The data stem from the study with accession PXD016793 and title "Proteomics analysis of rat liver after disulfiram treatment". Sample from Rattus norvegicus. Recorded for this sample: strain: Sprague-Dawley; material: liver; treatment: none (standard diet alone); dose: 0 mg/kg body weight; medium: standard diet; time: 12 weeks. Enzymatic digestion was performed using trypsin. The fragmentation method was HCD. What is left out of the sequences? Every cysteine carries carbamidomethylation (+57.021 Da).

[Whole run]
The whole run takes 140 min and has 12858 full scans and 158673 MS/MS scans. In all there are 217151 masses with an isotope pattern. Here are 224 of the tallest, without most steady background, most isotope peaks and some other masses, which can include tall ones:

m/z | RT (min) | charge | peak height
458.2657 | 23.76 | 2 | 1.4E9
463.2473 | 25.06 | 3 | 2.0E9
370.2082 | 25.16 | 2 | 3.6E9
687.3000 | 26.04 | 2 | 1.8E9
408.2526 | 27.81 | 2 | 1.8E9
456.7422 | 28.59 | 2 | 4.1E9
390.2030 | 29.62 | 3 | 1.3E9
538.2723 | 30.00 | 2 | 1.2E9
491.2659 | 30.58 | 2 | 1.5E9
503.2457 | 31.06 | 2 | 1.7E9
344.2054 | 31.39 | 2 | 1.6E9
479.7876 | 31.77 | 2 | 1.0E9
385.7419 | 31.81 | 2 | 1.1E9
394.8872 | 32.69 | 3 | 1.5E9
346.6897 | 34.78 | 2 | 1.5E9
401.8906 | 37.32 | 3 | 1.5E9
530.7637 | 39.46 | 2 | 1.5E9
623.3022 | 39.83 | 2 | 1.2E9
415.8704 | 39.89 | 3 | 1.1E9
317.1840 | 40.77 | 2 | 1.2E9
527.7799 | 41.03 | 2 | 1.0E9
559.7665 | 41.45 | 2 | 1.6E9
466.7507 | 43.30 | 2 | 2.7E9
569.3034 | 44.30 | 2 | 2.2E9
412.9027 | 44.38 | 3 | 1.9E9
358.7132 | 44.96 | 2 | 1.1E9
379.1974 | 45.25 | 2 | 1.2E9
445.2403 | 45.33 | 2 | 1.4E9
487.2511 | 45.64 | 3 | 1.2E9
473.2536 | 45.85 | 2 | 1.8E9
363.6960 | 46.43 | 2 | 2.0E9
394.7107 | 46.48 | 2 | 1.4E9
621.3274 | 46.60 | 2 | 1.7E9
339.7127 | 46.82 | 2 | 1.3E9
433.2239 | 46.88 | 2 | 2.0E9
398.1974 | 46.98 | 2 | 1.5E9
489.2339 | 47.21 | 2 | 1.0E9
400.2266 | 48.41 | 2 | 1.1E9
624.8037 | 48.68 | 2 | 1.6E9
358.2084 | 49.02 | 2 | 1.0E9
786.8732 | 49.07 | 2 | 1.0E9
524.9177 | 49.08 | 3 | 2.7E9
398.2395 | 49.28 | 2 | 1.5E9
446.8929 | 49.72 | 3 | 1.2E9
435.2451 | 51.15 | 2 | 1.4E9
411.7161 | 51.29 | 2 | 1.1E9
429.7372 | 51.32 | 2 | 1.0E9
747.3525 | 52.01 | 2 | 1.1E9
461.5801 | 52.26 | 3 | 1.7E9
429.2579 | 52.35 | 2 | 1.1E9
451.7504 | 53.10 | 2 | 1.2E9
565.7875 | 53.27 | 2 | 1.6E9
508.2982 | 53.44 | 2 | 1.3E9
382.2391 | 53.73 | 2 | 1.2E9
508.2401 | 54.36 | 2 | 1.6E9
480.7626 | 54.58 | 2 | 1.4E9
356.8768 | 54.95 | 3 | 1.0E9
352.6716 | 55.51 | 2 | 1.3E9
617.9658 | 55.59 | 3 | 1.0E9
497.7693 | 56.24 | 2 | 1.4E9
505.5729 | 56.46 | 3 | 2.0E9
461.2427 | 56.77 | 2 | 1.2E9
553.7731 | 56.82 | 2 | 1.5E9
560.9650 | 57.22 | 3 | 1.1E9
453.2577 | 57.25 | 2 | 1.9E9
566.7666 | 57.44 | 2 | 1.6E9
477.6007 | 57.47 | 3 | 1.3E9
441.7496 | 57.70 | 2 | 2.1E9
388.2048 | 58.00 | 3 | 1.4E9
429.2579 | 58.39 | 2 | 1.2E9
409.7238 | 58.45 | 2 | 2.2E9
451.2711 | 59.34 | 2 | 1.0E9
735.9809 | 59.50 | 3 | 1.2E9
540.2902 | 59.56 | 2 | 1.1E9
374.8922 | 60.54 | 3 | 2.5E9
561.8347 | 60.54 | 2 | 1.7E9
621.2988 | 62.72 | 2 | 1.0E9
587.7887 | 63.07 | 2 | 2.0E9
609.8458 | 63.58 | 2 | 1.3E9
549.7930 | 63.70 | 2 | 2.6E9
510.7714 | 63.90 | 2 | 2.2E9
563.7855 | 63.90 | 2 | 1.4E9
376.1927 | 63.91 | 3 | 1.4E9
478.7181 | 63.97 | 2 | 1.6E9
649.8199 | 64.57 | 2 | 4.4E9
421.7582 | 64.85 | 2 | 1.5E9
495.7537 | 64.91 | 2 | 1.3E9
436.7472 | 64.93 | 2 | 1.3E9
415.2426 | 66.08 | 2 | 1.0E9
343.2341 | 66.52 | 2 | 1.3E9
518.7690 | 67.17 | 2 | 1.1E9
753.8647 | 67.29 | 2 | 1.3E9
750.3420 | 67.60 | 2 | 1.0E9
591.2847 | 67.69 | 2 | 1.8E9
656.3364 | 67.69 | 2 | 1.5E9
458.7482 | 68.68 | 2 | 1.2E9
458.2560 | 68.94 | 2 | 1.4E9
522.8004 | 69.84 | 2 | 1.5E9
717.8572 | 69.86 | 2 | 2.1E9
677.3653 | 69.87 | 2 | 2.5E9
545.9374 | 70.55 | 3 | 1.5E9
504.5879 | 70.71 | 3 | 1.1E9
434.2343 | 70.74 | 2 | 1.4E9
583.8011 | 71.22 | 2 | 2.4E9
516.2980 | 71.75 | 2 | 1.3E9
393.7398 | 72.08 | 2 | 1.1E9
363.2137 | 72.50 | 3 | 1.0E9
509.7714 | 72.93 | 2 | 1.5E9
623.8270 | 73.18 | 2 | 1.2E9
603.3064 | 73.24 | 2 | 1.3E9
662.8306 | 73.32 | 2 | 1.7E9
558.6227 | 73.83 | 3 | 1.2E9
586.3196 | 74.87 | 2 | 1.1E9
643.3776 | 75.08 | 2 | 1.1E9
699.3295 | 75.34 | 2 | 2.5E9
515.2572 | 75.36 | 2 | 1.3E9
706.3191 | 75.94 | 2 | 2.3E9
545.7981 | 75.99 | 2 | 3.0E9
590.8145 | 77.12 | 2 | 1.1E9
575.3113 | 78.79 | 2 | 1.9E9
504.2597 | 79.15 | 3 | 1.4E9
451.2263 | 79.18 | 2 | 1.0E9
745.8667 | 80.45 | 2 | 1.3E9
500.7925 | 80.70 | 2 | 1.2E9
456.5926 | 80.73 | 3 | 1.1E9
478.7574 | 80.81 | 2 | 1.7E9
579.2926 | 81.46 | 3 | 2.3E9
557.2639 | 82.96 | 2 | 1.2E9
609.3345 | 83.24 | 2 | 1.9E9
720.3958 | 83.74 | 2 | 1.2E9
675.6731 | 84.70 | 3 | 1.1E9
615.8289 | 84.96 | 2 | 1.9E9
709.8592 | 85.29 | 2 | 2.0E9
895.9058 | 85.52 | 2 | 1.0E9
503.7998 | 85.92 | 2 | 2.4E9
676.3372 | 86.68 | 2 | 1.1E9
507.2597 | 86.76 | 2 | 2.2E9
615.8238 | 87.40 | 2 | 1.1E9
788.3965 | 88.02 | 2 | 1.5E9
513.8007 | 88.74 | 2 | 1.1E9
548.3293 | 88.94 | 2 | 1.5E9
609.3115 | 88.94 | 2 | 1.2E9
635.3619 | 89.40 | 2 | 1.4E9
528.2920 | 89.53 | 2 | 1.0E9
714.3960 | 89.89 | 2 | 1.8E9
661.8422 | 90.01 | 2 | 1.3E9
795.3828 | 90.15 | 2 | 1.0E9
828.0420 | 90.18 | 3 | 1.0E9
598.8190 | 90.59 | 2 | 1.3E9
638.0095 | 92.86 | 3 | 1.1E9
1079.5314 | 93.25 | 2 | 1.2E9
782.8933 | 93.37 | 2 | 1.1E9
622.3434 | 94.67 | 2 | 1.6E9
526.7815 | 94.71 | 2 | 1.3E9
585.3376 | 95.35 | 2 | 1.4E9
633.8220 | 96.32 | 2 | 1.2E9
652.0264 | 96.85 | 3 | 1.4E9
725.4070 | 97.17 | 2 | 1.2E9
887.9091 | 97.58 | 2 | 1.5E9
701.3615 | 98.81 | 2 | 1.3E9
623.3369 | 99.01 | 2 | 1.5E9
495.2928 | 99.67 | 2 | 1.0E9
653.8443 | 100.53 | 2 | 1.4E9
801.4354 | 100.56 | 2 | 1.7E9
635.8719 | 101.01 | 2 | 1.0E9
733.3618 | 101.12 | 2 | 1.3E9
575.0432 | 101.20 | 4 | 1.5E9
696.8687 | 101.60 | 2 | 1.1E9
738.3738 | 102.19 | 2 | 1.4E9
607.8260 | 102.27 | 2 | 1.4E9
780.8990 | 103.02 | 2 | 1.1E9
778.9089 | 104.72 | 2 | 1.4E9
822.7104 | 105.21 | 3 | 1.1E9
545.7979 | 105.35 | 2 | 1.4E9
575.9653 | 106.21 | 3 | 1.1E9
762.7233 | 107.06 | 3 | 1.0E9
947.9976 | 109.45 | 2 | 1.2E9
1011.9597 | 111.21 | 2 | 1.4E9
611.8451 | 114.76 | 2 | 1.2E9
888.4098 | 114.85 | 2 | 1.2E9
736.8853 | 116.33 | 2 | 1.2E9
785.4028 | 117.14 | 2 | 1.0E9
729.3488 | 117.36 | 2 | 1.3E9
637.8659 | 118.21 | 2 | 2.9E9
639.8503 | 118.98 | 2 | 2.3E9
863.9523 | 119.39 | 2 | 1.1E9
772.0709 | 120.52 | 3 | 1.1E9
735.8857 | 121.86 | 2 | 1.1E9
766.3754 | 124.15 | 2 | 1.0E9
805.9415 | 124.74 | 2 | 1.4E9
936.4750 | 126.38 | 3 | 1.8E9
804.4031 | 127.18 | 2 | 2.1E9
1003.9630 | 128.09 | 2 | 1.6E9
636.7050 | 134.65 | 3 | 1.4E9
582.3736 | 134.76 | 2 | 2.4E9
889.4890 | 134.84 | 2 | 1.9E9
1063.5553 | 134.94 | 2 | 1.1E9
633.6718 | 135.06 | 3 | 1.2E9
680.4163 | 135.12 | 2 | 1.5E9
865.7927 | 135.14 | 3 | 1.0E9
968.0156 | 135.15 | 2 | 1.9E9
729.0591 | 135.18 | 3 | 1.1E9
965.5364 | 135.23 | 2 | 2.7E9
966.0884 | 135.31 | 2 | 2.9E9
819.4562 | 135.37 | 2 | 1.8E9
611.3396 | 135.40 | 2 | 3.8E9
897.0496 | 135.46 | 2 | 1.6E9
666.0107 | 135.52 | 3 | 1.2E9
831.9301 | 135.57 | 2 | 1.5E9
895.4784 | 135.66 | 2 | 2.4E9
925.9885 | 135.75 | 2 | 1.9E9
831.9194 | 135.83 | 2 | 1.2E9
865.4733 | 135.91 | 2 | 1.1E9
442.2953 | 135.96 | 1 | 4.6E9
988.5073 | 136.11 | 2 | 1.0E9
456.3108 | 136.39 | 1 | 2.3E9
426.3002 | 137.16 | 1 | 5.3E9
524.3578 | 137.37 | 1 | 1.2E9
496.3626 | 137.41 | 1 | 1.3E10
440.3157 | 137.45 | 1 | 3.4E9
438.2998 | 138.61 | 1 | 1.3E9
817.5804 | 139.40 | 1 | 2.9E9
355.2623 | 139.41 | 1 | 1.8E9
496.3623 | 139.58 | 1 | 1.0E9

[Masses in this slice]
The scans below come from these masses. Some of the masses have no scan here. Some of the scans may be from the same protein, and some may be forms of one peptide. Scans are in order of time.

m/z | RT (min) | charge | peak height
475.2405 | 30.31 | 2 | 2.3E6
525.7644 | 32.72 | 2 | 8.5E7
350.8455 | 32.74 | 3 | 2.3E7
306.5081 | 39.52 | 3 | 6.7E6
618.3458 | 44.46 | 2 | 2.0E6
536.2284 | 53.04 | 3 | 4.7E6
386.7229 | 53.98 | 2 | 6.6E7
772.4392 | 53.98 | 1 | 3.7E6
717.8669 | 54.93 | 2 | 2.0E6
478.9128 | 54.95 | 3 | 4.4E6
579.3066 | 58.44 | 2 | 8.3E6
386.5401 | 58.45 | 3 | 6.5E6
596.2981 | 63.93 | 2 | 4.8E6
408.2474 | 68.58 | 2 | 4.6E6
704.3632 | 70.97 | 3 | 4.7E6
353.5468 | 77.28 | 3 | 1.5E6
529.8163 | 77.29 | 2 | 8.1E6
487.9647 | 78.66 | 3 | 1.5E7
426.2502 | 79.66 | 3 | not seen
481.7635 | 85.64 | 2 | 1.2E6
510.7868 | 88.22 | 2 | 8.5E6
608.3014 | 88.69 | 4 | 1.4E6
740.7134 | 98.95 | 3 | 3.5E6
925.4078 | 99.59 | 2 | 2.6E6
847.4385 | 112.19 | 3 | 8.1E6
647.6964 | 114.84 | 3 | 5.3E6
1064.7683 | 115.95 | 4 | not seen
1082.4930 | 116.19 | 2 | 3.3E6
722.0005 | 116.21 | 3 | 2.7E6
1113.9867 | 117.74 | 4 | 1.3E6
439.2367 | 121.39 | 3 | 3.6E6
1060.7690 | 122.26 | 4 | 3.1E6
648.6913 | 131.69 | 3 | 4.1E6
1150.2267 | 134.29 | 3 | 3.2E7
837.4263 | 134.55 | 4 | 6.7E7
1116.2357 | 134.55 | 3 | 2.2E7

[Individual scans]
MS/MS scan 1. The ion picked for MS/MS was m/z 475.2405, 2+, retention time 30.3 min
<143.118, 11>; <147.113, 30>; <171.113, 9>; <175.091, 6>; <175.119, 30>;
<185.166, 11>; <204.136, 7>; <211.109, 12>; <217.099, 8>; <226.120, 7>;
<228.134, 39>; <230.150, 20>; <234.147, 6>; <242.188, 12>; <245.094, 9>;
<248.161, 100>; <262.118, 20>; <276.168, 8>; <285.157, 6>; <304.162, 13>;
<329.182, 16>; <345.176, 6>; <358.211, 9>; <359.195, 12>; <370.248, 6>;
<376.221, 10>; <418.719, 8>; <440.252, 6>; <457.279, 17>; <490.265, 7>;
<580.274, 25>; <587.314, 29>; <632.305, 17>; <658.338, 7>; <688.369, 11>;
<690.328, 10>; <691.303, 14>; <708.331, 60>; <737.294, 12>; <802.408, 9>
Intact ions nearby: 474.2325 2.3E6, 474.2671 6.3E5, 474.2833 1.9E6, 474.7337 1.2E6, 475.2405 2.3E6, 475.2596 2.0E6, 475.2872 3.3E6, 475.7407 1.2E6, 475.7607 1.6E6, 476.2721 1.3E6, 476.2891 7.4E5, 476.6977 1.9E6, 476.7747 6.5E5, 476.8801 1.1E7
Fragment assignments: y1 = 147.11, y2 = 234.15, y4 = 490.27, y5 = 587.31, y6 = 688.37, y7 = 802.41, b2 = 262.12, y3-17 = 345.18, y5-18^2 = 285.16, b2-17 = 245.09
First choice: FNTPQQSK, very strong

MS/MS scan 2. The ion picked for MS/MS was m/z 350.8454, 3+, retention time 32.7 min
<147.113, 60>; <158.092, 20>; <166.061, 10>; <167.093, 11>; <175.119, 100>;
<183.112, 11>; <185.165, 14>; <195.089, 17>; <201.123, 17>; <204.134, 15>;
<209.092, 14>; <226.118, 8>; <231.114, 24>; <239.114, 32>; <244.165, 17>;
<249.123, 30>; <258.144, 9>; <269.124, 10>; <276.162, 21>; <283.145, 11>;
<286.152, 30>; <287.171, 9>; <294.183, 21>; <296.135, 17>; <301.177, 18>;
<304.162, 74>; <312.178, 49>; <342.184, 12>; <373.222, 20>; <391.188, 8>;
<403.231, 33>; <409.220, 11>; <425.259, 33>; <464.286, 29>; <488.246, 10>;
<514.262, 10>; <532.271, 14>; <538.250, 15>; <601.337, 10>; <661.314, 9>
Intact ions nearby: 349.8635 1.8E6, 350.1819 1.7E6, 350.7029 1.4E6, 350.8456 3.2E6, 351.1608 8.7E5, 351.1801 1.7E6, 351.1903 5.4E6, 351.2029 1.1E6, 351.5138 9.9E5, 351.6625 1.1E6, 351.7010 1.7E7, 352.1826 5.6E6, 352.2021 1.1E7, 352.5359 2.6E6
Fragment assignments: y1 = 175.12, y2 = 304.16, y3 = 403.23, y4 = 532.27, y5 = 661.31, y1-17 = 158.09, y2-18 = 286.15, y4-18 = 514.26, b2-17 = 226.12
First choice: NKFEEVER, very strong

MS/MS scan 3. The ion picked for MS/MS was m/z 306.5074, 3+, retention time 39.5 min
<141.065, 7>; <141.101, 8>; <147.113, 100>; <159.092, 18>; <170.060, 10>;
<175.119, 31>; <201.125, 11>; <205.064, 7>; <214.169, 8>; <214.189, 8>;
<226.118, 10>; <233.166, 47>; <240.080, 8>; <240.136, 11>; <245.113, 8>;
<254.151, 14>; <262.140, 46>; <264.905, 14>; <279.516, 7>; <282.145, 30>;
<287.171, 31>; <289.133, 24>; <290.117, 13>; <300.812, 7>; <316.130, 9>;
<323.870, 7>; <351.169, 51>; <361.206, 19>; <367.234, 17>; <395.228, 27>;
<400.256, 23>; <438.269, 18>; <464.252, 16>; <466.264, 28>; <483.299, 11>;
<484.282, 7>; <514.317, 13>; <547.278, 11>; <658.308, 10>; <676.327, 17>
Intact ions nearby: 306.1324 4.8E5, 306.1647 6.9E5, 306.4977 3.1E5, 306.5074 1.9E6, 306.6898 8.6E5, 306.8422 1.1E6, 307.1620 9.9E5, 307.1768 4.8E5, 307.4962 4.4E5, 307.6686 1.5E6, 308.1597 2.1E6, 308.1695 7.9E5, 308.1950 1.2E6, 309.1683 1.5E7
Fragment assignments: y1 = 147.11, y2 = 262.14, y3 = 361.21, y4 = 547.28, y5 = 676.33, y2-17 = 245.11, y5-18 = 658.31, a2 = 214.19, imm W = 159.09
First choice: IKEWVDK, very strong

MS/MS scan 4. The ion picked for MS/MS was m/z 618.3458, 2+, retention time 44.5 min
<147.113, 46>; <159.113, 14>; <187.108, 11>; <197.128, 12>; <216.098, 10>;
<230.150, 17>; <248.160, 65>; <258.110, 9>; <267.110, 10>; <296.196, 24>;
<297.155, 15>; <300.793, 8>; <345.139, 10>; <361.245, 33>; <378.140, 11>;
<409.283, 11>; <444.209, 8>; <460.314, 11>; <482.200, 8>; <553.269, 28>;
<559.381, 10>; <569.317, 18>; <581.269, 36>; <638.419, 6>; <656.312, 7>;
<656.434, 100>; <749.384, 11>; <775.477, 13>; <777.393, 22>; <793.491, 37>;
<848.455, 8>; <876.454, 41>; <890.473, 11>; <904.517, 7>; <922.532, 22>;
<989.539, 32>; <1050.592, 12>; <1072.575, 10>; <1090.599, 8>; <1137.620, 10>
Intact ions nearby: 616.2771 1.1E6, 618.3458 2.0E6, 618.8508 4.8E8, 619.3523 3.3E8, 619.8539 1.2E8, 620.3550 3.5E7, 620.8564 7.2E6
Fragment assignments: none made
First choice: unidentified
Some peaks fit a peptide that may have been co-isolated: VSQEHPVVLTK [z=2] - y1 = 147.11, b2 = 187.11, y2 = 248.16, y3 = 361.25, b4 = 444.21, y4 = 460.31, y5 = 559.38, b5 = 581.27, y6 = 656.43, b7 = 777.39, y7 = 793.49, b8 = 876.45, y8 = 922.53, b9 = 989.54, y9 = 1050.59, y10 = 1137.62

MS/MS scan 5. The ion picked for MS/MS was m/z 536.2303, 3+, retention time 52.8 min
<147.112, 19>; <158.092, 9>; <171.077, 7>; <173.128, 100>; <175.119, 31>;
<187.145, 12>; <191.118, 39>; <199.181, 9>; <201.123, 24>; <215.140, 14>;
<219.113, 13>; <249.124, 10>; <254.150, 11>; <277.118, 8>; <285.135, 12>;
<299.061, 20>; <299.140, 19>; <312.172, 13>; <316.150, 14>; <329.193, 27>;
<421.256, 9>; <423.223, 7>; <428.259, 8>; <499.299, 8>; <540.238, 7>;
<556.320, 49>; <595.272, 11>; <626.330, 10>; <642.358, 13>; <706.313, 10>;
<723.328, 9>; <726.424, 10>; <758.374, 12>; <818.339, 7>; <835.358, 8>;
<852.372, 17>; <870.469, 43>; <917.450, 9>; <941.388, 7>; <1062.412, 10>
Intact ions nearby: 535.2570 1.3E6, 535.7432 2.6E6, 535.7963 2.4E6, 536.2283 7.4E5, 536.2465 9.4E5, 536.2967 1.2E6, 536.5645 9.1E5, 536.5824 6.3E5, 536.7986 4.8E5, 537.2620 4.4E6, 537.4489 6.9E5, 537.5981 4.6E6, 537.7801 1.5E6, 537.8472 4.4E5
Fragment assignments: y1 = 175.12, y2 = 312.17, y6 = 818.34, y8 = 1062.41, y1-17 = 158.09, b3-18 = 254.15
First choice: GTLICDECCSVHR, strong

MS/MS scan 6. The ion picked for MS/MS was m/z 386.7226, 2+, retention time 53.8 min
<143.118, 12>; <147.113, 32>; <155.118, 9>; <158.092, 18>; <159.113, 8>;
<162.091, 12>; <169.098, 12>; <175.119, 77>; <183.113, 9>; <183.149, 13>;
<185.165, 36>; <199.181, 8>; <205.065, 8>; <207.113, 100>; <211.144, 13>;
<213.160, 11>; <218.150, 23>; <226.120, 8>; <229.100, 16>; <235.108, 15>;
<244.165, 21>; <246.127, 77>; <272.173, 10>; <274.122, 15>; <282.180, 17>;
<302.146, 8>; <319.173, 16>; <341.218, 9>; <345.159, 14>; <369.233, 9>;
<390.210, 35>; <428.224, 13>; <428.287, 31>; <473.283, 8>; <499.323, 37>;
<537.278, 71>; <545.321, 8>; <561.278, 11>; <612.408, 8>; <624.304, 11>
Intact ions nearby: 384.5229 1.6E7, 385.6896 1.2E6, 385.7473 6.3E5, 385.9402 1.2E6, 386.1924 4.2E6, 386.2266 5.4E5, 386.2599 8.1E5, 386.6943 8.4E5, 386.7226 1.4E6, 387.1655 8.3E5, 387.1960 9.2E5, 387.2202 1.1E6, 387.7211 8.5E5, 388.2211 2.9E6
Fragment assignments: y1 = 147.11, y2 = 244.17, y4 = 428.29, y5 = 499.32, y6 = 612.41, b2 = 274.12, b3 = 345.16, a2 = 246.13, internal ALP = 282.18
First choice: CLAALPK, very strong

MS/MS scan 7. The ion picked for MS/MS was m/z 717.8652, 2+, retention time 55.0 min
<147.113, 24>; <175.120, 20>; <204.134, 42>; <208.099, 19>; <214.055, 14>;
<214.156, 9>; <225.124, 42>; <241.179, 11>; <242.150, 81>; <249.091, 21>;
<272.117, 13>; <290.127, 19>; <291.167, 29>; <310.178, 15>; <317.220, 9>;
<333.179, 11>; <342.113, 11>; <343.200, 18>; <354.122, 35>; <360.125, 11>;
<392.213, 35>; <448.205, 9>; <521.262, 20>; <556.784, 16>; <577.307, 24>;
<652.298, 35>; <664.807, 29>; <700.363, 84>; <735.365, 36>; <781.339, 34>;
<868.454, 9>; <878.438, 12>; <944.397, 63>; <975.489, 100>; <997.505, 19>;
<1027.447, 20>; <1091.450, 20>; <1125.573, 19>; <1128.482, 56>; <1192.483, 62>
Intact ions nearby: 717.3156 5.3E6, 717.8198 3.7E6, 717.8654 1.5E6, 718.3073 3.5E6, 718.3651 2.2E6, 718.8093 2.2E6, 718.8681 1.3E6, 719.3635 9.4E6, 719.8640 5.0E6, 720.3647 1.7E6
Fragment assignments: y1 = 147.11, y2 = 310.18, y6 = 735.37, b6 = 700.36, b8 = 868.45, b9 = 997.51, b10 = 1125.57
First choice: SREVLDPAEQYK, strong
Probable co-eluting peptide: LQTM(ox)YEMETSGK [z=2] - y2 = 204.13, b2 = 242.15, y3 = 291.17, b3 = 343.20, y4 = 392.21, y6 = 652.30, y7 = 781.34, y10 = 1192.48

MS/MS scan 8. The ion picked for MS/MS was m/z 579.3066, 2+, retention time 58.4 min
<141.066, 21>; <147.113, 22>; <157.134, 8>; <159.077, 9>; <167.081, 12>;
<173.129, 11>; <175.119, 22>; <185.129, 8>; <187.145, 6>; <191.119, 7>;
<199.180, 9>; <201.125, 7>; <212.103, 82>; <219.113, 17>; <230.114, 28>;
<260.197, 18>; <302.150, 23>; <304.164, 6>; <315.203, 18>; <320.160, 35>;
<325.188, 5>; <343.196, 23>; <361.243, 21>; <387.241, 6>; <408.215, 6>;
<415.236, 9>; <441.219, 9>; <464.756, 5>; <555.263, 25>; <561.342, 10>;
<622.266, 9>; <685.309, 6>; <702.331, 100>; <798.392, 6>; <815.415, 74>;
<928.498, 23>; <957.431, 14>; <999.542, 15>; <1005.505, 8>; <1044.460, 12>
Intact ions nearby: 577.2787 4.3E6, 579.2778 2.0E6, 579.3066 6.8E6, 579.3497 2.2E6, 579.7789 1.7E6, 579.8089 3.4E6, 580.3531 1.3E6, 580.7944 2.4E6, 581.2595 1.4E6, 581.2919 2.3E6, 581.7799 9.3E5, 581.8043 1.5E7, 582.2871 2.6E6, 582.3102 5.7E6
Fragment assignments: y1 = 175.12, y2 = 304.16, y3 = 441.22, y4 = 555.26, y5 = 702.33, y6 = 815.42, y6^2 = 408.22, y7 = 928.50, y7^2 = 464.76, y8 = 999.54, b2 = 159.08, b3 = 230.11, b4 = 343.20, y5-17 = 685.31, y6-17 = 798.39, b2-18 = 141.07, b3-18 = 212.10, b4-18 = 325.19, a4 = 315.20, internal AL-28 = 157.13, internal AL = 185.13
First choice: GTALIFNHER, very strong

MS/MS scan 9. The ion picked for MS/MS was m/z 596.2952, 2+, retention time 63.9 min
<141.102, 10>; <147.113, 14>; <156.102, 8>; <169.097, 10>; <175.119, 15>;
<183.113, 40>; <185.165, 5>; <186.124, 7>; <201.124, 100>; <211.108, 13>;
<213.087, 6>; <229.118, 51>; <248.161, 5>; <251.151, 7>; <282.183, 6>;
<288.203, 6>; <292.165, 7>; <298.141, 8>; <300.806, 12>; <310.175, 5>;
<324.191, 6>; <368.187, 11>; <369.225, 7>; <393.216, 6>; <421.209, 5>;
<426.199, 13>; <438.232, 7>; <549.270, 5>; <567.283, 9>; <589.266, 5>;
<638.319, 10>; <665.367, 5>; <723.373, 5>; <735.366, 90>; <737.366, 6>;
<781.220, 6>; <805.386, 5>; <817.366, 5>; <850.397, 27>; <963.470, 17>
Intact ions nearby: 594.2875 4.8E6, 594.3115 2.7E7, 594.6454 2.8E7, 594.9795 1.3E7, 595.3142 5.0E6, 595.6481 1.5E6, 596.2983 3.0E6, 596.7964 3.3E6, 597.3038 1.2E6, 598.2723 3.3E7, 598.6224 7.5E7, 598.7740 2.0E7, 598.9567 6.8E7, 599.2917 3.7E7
Relative to scan 7, this peptide measures about 243.14 Da lighter. Shared peaks include that scan's y1, y2 and y6.
Fragment assignments: y1 = 147.11, y2 = 310.18, y3 = 438.23, y4 = 567.28, y5 = 638.32, y6 = 735.37, y6^2 = 368.19, y7 = 850.40, y8 = 963.47, b2 = 229.12, y2-18 = 292.17, y3-17 = 421.21, y4-18 = 549.27, b2-18 = 211.11, b3-18 = 324.19, a2 = 201.12, internal PA-28 = 141.10, internal PA = 169.10, internal DP = 213.09, internal PAE = 298.14, internal PAEQ = 426.20
First choice: EVLDPAEQYK, strong

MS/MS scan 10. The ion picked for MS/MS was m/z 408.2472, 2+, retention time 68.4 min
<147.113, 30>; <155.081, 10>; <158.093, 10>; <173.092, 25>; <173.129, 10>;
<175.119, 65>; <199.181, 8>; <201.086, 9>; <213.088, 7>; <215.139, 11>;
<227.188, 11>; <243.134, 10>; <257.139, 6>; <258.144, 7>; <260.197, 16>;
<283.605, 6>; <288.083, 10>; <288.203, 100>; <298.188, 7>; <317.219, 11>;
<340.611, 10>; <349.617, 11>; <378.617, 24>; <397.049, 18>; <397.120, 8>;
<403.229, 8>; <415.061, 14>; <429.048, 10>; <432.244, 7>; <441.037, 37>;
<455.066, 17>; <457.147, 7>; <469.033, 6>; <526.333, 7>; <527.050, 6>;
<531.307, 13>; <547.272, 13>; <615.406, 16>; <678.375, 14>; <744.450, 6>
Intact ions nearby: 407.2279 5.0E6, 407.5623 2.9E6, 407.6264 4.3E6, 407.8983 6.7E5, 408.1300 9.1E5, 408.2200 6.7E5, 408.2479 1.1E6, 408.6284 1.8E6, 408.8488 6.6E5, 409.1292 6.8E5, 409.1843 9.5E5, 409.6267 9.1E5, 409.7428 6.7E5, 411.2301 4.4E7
Fragment assignments: y1 = 147.11, y2 = 260.20, y5 = 615.41, y6 = 744.45, b2 = 201.09, a2 = 173.09
First choice: AEELLLK, strong
Probable co-eluting peptide: KVINAFDDGLK [z=3] - y3 = 317.22, y4 = 432.24, b5 = 526.33, y5 = 547.27

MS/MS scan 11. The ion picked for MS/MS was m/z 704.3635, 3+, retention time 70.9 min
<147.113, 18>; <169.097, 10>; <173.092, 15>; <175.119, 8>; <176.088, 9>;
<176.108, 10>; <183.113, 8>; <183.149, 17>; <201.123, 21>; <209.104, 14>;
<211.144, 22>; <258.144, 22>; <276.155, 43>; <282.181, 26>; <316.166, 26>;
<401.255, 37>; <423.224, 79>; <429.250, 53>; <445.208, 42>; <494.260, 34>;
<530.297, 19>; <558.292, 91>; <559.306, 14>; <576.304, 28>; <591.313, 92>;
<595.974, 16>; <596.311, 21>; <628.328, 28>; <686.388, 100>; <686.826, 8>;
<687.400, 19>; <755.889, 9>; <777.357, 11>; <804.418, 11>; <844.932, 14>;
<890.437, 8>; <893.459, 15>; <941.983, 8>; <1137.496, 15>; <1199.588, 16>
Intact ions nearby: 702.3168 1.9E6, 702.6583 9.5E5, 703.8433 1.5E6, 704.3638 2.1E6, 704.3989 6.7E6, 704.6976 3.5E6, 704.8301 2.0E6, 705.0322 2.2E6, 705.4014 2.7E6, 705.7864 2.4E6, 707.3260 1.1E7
Fragment assignments: y1 = 147.11, y2 = 276.16, y15^2 = 844.93, y16^2 = 893.46, y16^3 = 595.97, y17^2 = 941.98, y17^3 = 628.33, b4 = 423.22, y2-18 = 258.14, a2 = 201.12, y16^3+i = 596.31
First choice: EVPPPQQPLRPPSPAEDEK, strong

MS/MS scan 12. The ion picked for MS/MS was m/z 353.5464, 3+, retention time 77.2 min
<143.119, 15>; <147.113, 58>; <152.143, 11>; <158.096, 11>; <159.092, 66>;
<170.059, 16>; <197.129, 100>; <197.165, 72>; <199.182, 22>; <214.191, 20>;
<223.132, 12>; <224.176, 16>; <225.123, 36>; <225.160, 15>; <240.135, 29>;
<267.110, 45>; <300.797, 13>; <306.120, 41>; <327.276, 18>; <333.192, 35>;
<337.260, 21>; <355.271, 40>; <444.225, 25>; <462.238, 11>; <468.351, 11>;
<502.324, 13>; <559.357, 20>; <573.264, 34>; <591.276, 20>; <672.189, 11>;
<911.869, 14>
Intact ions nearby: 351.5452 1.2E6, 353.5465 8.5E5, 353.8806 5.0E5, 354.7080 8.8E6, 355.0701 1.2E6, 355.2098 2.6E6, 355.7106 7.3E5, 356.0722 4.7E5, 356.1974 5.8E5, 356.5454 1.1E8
Fragment assignments: y1 = 147.11, y2 = 333.19, y3 = 462.24, y4 = 591.28, b3 = 355.27, b4 = 468.35, y3-18 = 444.23, y4-18 = 573.26, b2-18 = 224.18, b2-17 = 225.16, b3-18 = 337.26, a2 = 214.19, a3 = 327.28, imm W = 159.09
First choice: KILIEEWK, very strong

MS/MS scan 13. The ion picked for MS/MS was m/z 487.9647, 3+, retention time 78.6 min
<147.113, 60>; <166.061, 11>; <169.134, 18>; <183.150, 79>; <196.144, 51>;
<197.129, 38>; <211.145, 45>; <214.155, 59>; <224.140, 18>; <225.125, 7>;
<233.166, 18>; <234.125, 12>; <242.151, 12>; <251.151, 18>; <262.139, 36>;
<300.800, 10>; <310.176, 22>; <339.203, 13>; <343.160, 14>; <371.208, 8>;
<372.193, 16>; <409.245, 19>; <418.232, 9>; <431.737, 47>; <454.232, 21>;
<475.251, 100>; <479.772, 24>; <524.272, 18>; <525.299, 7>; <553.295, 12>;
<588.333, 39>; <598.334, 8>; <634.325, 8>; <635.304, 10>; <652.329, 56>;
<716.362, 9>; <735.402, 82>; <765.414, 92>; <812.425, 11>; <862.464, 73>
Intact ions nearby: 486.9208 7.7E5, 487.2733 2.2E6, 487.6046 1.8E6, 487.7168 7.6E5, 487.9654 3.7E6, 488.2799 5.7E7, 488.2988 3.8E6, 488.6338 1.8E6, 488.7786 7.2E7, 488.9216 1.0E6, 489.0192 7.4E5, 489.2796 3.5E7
Fragment assignments: none made
First choice: no reliable match

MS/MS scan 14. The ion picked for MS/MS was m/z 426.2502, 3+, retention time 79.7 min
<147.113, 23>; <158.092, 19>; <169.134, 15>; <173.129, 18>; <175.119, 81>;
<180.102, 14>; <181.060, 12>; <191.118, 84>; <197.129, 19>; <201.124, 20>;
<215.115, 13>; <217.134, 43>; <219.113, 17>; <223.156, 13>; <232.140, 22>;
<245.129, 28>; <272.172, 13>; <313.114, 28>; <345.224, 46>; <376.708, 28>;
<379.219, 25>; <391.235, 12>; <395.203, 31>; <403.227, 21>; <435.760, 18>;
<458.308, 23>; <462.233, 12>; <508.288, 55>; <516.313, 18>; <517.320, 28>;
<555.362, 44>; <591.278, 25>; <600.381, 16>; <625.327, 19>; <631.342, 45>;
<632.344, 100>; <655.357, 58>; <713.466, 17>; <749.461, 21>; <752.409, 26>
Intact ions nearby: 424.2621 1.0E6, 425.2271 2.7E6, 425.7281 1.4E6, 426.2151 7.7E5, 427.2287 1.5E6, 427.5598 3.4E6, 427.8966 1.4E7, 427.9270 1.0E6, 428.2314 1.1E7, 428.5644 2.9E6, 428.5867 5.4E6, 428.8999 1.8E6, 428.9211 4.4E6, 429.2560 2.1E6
Fragment assignments: y1 = 175.12, y2 = 232.14, y3 = 345.22, y4 = 458.31, y5 = 555.36, y7 = 749.46, b7 = 625.33, y1-17 = 158.09, y2-17 = 215.12
First choice: GGDGLKPPPIIGR, very strong
Probable co-eluting peptide: VPFIYGR [z=2] - b2 = 197.13, y3 = 395.20, y4 = 508.29, y5 = 655.36, y6 = 752.41

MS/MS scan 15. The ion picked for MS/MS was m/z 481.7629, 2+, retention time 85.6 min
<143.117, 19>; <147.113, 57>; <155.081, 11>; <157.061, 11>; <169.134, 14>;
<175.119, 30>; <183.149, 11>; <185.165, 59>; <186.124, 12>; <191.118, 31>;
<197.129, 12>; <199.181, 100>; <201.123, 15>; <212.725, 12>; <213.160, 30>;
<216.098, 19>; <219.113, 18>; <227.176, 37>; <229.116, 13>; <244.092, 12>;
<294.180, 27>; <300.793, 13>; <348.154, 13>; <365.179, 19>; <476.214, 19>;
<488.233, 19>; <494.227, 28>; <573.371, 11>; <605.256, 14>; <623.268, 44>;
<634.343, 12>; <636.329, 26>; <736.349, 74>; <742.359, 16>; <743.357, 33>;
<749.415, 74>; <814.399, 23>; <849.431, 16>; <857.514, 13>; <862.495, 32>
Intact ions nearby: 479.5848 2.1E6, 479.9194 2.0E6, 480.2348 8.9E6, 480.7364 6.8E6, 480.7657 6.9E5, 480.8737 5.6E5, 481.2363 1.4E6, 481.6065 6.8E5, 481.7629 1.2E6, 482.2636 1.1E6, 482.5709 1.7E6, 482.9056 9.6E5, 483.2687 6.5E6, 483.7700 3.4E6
Fragment assignments: y1 = 147.11, y2 = 365.18, y3 = 494.23, y4 = 623.27, y5 = 736.35, y6 = 849.43, b2 = 227.18, y2-17 = 348.15, y3-18 = 476.21, y4-18 = 605.26, a2 = 199.18
First choice: ILIEEW(diox)K, strong

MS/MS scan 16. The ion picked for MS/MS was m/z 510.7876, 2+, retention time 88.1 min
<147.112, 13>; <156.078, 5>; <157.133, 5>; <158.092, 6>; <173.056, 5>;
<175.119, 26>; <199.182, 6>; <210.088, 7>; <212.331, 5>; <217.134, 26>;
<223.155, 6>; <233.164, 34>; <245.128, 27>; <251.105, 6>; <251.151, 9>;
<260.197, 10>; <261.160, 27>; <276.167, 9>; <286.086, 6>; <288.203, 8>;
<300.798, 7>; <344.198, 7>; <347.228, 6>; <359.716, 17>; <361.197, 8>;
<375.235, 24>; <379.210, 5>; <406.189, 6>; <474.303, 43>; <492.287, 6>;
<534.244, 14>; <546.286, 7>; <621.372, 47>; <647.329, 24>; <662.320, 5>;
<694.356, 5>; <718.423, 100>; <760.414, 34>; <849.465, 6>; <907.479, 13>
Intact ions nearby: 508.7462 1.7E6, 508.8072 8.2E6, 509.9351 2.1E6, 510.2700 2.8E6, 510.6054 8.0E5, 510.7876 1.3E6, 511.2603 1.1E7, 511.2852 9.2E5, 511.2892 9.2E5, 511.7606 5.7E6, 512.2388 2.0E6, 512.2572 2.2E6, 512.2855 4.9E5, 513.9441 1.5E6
Fragment assignments: y1 = 175.12, y3 = 406.19, y4 = 534.24, y5 = 647.33, y6 = 760.41, y7 = 907.48, b2 = 261.16, y1-17 = 158.09, a2 = 233.16
First choice: IFIIQACR, moderate; or LFIIQACR, very weak

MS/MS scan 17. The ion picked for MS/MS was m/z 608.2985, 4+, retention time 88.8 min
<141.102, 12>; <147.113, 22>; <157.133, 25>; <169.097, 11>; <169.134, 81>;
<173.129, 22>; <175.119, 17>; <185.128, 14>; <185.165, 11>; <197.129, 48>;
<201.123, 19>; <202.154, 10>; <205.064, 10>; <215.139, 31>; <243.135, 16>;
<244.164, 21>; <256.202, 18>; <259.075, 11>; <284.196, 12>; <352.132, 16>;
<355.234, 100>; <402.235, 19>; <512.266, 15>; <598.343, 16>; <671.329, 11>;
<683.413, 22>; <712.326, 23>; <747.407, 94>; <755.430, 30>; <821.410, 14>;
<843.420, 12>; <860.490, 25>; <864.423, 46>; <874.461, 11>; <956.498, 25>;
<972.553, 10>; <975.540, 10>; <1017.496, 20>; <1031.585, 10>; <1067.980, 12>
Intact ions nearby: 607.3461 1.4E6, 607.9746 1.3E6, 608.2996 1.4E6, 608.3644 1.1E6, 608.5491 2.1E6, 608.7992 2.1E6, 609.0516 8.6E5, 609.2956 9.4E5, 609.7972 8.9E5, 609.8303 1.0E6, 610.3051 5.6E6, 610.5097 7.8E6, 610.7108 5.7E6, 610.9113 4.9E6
Fragment assignments: y1 = 147.11, y4 = 402.24, y17^3 = 712.33, b2 = 197.13, a2 = 169.13
First choice: VPVPDERFDFLCQCHKPASK, weak

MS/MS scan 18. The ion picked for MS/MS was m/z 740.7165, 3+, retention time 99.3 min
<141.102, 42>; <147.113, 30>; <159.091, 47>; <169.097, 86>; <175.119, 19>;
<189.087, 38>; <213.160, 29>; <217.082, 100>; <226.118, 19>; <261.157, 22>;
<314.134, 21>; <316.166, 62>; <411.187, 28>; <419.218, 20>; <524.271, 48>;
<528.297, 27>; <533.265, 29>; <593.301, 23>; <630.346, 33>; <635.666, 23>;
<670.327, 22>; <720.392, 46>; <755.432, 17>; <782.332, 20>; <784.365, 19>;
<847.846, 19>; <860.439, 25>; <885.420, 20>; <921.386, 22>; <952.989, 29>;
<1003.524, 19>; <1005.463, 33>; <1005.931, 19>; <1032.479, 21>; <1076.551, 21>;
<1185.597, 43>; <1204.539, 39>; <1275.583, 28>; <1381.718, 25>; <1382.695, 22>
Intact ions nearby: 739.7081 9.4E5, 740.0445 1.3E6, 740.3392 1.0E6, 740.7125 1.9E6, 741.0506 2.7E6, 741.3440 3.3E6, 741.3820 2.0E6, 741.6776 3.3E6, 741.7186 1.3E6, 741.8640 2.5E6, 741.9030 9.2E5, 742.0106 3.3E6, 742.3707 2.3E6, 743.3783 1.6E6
Fragment assignments: y1 = 147.11, y5 = 630.35, y7 = 860.44, y10 = 1185.60, y10^2 = 593.30, y12 = 1381.72, y17^2 = 952.99, y17^3 = 635.67, b2 = 217.08, a2 = 189.09, internal PTD = 314.13, internal PPTD = 411.19, internal PPTDI = 524.27
First choice: SEVPPTDIPVPEVTEPKEEK, strong
Probable co-eluting peptide: VIPAFMCQAGDFTNHNGTGGK [z=3] - b2 = 213.16, y3 = 261.16, y6 = 533.27, y7 = 670.33, y8 = 784.37, y9 = 885.42, y10 = 1032.48, y12 = 1204.54

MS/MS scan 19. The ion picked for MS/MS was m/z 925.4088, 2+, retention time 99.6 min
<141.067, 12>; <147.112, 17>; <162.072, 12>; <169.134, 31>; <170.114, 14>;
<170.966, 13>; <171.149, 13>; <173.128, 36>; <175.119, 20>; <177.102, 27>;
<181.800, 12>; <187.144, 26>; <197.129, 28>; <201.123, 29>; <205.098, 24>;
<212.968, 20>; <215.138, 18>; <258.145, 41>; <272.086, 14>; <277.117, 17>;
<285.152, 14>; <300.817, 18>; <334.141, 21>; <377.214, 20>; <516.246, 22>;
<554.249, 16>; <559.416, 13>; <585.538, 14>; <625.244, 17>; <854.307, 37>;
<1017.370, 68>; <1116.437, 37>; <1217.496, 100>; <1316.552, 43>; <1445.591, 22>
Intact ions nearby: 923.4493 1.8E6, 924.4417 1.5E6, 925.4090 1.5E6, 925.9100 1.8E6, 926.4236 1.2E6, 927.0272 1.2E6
Fragment assignments: y1 = 147.11, y5 = 625.24, y7 = 854.31, y8 = 1017.37, y9 = 1116.44, y10 = 1217.50, y11 = 1316.55, y12 = 1445.59, b2 = 201.12, b3 = 258.15, b5-18 = 516.25, a2 = 173.13, internal GF-28 = 177.10, internal GF = 205.10, internal FE = 277.12, internal GFE = 334.14
First choice: SLGFEVTVYNDCSCAK, very strong

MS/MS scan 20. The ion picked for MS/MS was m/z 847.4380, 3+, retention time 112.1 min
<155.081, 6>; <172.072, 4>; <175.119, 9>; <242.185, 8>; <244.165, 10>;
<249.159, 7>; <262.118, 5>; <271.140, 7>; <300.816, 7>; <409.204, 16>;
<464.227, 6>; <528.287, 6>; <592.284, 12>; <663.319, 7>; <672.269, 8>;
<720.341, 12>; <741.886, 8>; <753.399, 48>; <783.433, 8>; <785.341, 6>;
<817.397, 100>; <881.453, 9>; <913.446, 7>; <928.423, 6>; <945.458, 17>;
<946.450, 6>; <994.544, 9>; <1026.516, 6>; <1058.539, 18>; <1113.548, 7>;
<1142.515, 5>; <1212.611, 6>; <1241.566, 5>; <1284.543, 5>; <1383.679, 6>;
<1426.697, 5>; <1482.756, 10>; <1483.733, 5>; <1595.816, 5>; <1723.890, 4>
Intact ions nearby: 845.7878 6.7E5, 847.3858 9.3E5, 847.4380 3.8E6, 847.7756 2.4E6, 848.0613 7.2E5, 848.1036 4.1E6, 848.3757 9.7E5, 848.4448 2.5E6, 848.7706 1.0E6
Fragment assignments: y1 = 175.12, y4 = 464.23, y6 = 592.28, y7 = 663.32, y8 = 720.34, y9 = 817.40, y9^2 = 409.20, y10 = 945.46, y11 = 1058.54, b2 = 242.19, b8 = 913.45, b9 = 1026.52, b10 = 1113.55, b11 = 1212.61, b13 = 1383.68, b14 = 1482.76, b14^2 = 741.89, b15 = 1595.82, b16 = 1723.89, y6-64 = 528.29, y9-64 = 753.40, y10-64 = 881.45, y10-17 = 928.42, y11-64 = 994.54, internal PG = 155.08, internal GN = 172.07, internal VGN = 271.14
First choice: LKPECLGDISVGNVLQPGAGAAM(ox)AR, very strong

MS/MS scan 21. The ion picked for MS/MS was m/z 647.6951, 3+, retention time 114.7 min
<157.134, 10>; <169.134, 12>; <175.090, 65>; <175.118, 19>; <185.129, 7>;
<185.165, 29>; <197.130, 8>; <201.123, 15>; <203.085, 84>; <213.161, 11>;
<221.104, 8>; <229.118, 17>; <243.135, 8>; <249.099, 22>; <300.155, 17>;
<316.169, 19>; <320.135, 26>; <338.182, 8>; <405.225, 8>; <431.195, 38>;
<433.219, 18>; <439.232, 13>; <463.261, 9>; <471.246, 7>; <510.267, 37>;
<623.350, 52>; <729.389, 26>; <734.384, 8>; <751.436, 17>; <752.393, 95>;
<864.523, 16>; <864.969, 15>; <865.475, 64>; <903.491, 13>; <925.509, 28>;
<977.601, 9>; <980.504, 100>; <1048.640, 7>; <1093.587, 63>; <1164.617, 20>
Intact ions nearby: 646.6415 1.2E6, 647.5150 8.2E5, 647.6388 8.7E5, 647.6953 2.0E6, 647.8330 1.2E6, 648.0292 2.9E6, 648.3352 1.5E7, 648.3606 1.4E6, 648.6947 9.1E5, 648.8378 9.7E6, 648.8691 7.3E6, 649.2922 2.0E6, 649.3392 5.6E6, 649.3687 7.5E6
Fragment assignments: none made
First choice: no reliable match
Some peaks fit a peptide that may have been co-isolated: MALDIEIATYR [z=2] - y1 = 175.12, b2 = 203.09, b3 = 316.17, y2 = 338.18, b4 = 431.20, y3 = 439.23, y4 = 510.27, y5 = 623.35, y6 = 752.39, y7 = 865.48, y8 = 980.50, y9 = 1093.59

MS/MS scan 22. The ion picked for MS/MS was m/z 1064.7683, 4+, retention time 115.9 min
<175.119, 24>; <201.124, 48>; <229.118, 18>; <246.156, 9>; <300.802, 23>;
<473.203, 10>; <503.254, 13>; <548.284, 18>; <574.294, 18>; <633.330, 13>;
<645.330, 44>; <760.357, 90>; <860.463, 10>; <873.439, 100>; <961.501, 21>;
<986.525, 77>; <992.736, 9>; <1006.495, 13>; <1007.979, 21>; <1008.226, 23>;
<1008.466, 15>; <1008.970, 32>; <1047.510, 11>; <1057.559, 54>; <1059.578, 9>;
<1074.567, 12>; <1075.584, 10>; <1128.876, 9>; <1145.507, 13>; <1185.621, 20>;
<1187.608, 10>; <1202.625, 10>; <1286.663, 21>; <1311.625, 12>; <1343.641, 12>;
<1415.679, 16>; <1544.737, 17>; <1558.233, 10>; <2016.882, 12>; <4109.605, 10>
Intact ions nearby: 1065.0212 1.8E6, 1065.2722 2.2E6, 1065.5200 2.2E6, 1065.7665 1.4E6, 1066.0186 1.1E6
Fragment assignments: y1 = 175.12, y2 = 246.16, y4 = 503.25, y5 = 574.29, y6 = 645.33, y7 = 760.36, y10 = 1057.56, y11 = 1185.62, y12 = 1286.66, y14 = 1544.74, y18^2 = 1008.97, b2 = 229.12, b8 = 873.44, b9 = 986.53, a2 = 201.12, internal PPYD = 473.20, internal PPPQQ = 548.28
First choice: EVPPPQQPLRPPSPAEDEKM(ox)PPYDEETQAIIDAAQEAR, strong

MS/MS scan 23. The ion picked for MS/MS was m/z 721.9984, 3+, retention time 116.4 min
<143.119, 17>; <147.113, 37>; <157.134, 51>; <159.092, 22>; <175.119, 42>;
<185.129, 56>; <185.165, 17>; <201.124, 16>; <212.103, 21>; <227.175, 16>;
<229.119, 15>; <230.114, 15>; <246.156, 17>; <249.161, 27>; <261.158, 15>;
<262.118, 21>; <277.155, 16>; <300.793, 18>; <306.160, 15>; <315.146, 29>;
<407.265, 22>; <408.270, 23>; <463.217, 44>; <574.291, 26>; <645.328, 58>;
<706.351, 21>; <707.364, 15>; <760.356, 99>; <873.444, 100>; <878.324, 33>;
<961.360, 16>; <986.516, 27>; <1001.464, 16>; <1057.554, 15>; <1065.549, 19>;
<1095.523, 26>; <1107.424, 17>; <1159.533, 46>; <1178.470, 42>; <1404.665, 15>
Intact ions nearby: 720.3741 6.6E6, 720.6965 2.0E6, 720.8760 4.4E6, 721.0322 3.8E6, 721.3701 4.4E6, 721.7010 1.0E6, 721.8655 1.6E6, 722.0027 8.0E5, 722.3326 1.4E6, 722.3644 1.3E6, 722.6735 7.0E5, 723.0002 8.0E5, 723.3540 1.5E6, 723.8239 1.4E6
Against scan 22, this peptide measures about 2092.07 Da lighter. Recurring here: scan 22's y1, y2, y5, y6, y7 and y10.
Fragment assignments: y1 = 175.12, y2 = 246.16, y5 = 574.29, y6 = 645.33, y7 = 760.36, y8 = 873.44, y9 = 986.52, y10 = 1057.55, b7 = 878.32, b9 = 1107.42, b10 = 1178.47, b8-18 = 961.36, internal AI-28 = 157.13, internal AI = 185.13, internal ID-28 = 201.12, internal TQ-18 = 212.10, internal II = 227.18, internal ID = 229.12, internal TQ = 230.11
First choice: M(ox)PPYDEETQAIIDAAQEAR, very strong

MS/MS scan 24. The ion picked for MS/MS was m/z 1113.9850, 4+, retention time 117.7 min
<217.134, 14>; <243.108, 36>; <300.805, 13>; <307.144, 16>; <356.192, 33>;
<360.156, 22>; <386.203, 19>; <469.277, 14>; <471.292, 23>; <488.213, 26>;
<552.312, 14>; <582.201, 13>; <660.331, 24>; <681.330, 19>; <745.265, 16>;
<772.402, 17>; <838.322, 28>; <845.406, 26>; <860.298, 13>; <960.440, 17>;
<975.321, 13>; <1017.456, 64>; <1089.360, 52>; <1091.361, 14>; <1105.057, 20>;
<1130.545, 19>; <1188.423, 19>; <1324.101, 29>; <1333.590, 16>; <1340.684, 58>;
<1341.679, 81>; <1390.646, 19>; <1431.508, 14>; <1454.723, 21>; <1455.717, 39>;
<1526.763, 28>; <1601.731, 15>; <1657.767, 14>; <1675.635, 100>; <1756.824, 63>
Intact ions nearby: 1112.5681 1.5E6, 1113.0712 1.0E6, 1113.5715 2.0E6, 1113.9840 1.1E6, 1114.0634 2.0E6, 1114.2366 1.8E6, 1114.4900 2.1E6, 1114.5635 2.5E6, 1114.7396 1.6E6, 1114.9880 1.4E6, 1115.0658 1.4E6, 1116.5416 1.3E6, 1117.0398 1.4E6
Fragment assignments: y2 = 307.14, y4 = 582.20, y5 = 745.27, y6 = 860.30, y7 = 975.32, y8 = 1089.36, y9 = 1188.42, y11 = 1431.51, y13 = 1675.64, y13^2 = 838.32, b14 = 1601.73, b24-18^2 = 1324.10, internal PFD = 360.16, internal PFDQ = 488.21
First choice: GVSLSNHHFYDESKPFTCLDGTATIPFDQVNDDYCDCK, strong

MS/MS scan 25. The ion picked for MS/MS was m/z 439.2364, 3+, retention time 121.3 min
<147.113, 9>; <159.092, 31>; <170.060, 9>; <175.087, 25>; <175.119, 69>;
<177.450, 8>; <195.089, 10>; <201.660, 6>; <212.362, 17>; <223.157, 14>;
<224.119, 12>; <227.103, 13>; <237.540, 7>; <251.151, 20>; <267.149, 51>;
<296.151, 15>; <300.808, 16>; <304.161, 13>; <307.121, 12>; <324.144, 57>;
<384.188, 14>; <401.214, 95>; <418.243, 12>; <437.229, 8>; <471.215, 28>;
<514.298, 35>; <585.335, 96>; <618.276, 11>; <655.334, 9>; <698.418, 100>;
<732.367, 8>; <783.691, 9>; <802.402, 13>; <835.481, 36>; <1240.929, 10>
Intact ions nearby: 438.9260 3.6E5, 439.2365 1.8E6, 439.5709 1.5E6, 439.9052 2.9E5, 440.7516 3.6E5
Fragment assignments: y1 = 175.12, y2 = 304.16, y3 = 401.21, y4 = 514.30, y5 = 585.34, y6 = 698.42, y7 = 835.48, y7^2 = 418.24, b4 = 618.28, b6 = 802.40, y3-17 = 384.19, a2 = 267.15, internal HL-28 = 223.16, internal PE = 227.10, internal HL = 251.15, internal WH-28 = 296.15, internal WH = 324.14, internal WHL = 437.23, internal FWH = 471.22, imm W = 159.09
First choice: FFWHLALPER, very strong

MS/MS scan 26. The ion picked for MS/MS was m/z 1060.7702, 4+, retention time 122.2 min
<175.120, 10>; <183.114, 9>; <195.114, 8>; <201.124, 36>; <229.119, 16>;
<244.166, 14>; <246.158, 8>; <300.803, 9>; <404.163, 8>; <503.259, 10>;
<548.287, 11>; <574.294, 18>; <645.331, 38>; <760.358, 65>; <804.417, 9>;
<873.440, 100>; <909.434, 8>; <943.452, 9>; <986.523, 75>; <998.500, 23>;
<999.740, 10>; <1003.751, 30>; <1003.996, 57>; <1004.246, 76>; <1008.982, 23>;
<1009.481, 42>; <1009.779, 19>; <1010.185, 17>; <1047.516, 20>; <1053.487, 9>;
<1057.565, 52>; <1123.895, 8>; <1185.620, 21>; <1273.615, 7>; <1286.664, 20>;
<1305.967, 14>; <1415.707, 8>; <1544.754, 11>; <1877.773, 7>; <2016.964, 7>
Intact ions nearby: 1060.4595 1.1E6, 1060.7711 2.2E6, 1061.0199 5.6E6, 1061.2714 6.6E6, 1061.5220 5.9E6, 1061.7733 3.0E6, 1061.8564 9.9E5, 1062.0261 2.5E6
Against scan 22, this peptide measures about 15.99 Da lighter. Recurring here: scan 22's y5, y6, y7, y10, y11, y12, y14 and y18^2.
Fragment assignments: y1 = 175.12, y2 = 246.16, y4 = 503.26, y5 = 574.29, y6 = 645.33, y7 = 760.36, y10 = 1057.57, y11 = 1185.62, y12 = 1286.66, y13 = 1415.71, y14 = 1544.75, y18 = 2016.96, y18^2 = 1008.98, b2 = 229.12, b8 = 873.44, b9 = 986.52, a2 = 201.12, internal PP = 195.11, internal PPPQQ = 548.29, y18^2+i = 1009.48
First choice: EVPPPQQPLRPPSPAEDEKMPPYDEETQAIIDAAQEAR, strong

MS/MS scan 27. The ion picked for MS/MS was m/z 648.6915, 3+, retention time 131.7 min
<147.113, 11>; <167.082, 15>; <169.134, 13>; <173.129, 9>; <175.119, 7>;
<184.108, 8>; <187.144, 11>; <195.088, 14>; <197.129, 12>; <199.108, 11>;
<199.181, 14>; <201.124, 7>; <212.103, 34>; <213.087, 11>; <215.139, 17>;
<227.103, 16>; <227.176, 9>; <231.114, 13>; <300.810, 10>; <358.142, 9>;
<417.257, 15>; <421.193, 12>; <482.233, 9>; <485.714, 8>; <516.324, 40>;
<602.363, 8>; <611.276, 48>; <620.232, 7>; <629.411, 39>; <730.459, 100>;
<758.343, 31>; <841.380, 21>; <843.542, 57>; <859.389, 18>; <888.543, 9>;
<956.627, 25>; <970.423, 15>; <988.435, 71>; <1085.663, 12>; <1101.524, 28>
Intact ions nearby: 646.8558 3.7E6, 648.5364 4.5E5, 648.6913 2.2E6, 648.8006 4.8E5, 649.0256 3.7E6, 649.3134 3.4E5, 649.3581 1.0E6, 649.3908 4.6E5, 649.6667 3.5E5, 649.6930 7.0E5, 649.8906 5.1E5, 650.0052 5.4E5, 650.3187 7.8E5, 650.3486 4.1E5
Fragment assignments: y1 = 147.11, y3 = 417.26, y4 = 516.32, y5 = 629.41, y6 = 730.46, y7 = 843.54, y8 = 956.63, y9 = 1085.66, b2 = 195.09, b5 = 482.23, b6 = 611.28, b7 = 758.34, b8 = 859.39, b9 = 988.44, b10 = 1101.52, b8-18 = 841.38, b8-18^2 = 421.19, b9-18 = 970.42, b9-18^2 = 485.71, internal SL-28 = 173.13, internal LT-28 = 187.14, internal LT-18 = 197.13, internal LL-28 = 199.18, internal SL = 201.12, internal LT = 215.14, internal LL = 227.18
First choice: HGSSLEFTELLTLVNRK, very strong

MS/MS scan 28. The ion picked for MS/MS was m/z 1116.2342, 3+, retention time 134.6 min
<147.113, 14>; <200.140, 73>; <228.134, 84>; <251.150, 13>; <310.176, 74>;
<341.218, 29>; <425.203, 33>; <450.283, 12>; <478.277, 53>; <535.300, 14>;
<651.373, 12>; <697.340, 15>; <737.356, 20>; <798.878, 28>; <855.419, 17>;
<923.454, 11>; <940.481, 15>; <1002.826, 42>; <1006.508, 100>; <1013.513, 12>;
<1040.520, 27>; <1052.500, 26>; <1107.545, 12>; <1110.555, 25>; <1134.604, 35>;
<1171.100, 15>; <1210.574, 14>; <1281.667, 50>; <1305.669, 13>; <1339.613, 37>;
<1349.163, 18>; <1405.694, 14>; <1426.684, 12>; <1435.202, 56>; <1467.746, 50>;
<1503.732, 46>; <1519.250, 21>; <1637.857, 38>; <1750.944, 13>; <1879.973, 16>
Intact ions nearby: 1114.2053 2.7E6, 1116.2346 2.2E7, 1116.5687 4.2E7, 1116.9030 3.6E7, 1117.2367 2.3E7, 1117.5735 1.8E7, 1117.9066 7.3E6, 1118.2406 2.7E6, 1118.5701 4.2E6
Fragment assignments: y1 = 147.11, y2 = 310.18, y3 = 425.20, y5 = 651.37, y8 = 1006.51, y9 = 1134.60, y10 = 1281.67, y11 = 1467.75, y13 = 1637.86, y14 = 1750.94, y22^2 = 1305.67, y25^2 = 1435.20, y26^2 = 1503.73, y26^3 = 1002.83, y27^3 = 1040.52, b2 = 228.13, b3 = 341.22, b4 = 478.28, b5 = 535.30, b7 = 737.36, b9 = 923.45, b10 = 1052.50, b12 = 1210.57, b13 = 1339.61, b15^2 = 798.88, b16^2 = 855.42, b18^2 = 940.48, b21^2 = 1171.10, b27^2 = 1519.25, y25-17^2 = 1426.68, a2 = 200.14, a4 = 450.28, precursor-17^3 = 1110.56, internal IH = 251.15, internal PEELID = 697.34
First choice: NIIHGSDSVESAEKEIGLWFKPEELIDYK, very strong

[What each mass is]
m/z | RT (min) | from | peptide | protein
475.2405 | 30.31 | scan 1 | FNTPQQSK | Ola1
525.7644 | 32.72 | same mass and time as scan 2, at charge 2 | NKFEEVER | Prkcsh
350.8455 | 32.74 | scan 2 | NKFEEVER | Prkcsh
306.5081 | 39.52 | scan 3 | IKEWVDK | Ola1
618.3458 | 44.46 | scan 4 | unknown | -
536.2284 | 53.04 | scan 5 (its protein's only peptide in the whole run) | GTLICDECCSVHR | Git2 (rests on one peptide)
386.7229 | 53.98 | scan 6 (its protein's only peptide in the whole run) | CLAALPK | Svil (rests on one peptide)
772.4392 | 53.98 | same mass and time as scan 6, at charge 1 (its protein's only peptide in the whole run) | CLAALPK | Svil (rests on one peptide)
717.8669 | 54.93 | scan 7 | SREVLDPAEQYK | Casp6
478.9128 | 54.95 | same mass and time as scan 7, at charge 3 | SREVLDPAEQYK | Casp6
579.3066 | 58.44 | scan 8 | GTALIFNHER | Casp6
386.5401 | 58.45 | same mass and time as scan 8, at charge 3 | GTALIFNHER | Casp6
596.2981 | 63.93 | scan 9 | EVLDPAEQYK | Casp6
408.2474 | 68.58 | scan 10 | AEELLLK | Casp6 (or a close relative)
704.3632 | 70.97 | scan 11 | EVPPPQQPLRPPSPAEDEK | Prkcsh
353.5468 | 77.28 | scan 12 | KILIEEWK | Prkcsh
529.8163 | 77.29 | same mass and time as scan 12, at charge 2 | KILIEEWK | Prkcsh
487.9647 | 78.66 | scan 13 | unknown | -
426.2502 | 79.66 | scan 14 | GGDGLKPPPIIGR | Ola1
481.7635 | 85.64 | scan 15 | ILIEEW(diox)K | Prkcsh
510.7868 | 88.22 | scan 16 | IFIIQACR (I or L uncertain) | Casp6 (or a close relative)
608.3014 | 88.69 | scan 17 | VPVPDERFDFLCQCHKPASK (uncertain) | Ola1, if the peptide is right
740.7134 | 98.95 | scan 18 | SEVPPTDIPVPEVTEPKEEK | Prkcsh
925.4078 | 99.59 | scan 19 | SLGFEVTVYNDCSCAK | Casp7
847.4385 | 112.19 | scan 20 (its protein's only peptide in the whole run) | LKPECLGDISVGNVLQPGAGAAM(ox)AR | Acaa1b (rests on one peptide)
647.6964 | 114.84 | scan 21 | unknown | -
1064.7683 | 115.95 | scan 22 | EVPPPQQPLRPPSPAEDEKM(ox)PPYDEETQAIIDAAQEAR | Prkcsh
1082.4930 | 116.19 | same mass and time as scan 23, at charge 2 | M(ox)PPYDEETQAIIDAAQEAR | Prkcsh
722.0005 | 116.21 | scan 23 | M(ox)PPYDEETQAIIDAAQEAR | Prkcsh
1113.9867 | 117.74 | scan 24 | GVSLSNHHFYDESKPFTCLDGTATIPFDQVNDDYCDCK | Prkcsh
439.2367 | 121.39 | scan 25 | FFWHLALPER | Casp6
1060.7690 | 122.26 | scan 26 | EVPPPQQPLRPPSPAEDEKMPPYDEETQAIIDAAQEAR | Prkcsh
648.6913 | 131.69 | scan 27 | HGSSLEFTELLTLVNRK | Casp6
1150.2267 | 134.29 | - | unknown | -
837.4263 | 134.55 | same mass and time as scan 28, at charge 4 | NIIHGSDSVESAEKEIGLWFKPEELIDYK | Nme2
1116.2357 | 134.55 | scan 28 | NIIHGSDSVESAEKEIGLWFKPEELIDYK | Nme2

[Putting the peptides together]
- Scans 1, 3 and 14: 3 peptides of Obg-like ATPase 1 (Ola1, A0JPJ7). These scans cover residues 6-18, 247-253 and 387-394 of its 396 residues. Scan 17 may belong here too.
- Scans 2, 11, 12, 15, 18, 22, 23, 24 and 26: 8 peptides of Glucosidase 2 subunit beta (Prkcsh, F7EM53). These scans cover residues 21-58, 141-148, 281-300 and 334-379 of its 525 residues.
- Scans 7, 8, 9, 10, 16, 25 and 27: 7 peptides of Caspase-6 (Casp6, O35397). These scans cover residues 10-21, 28-47, 76-82, 140-147 and 222-238 of its 277 residues. 2 of the peptides could also come from a close relative.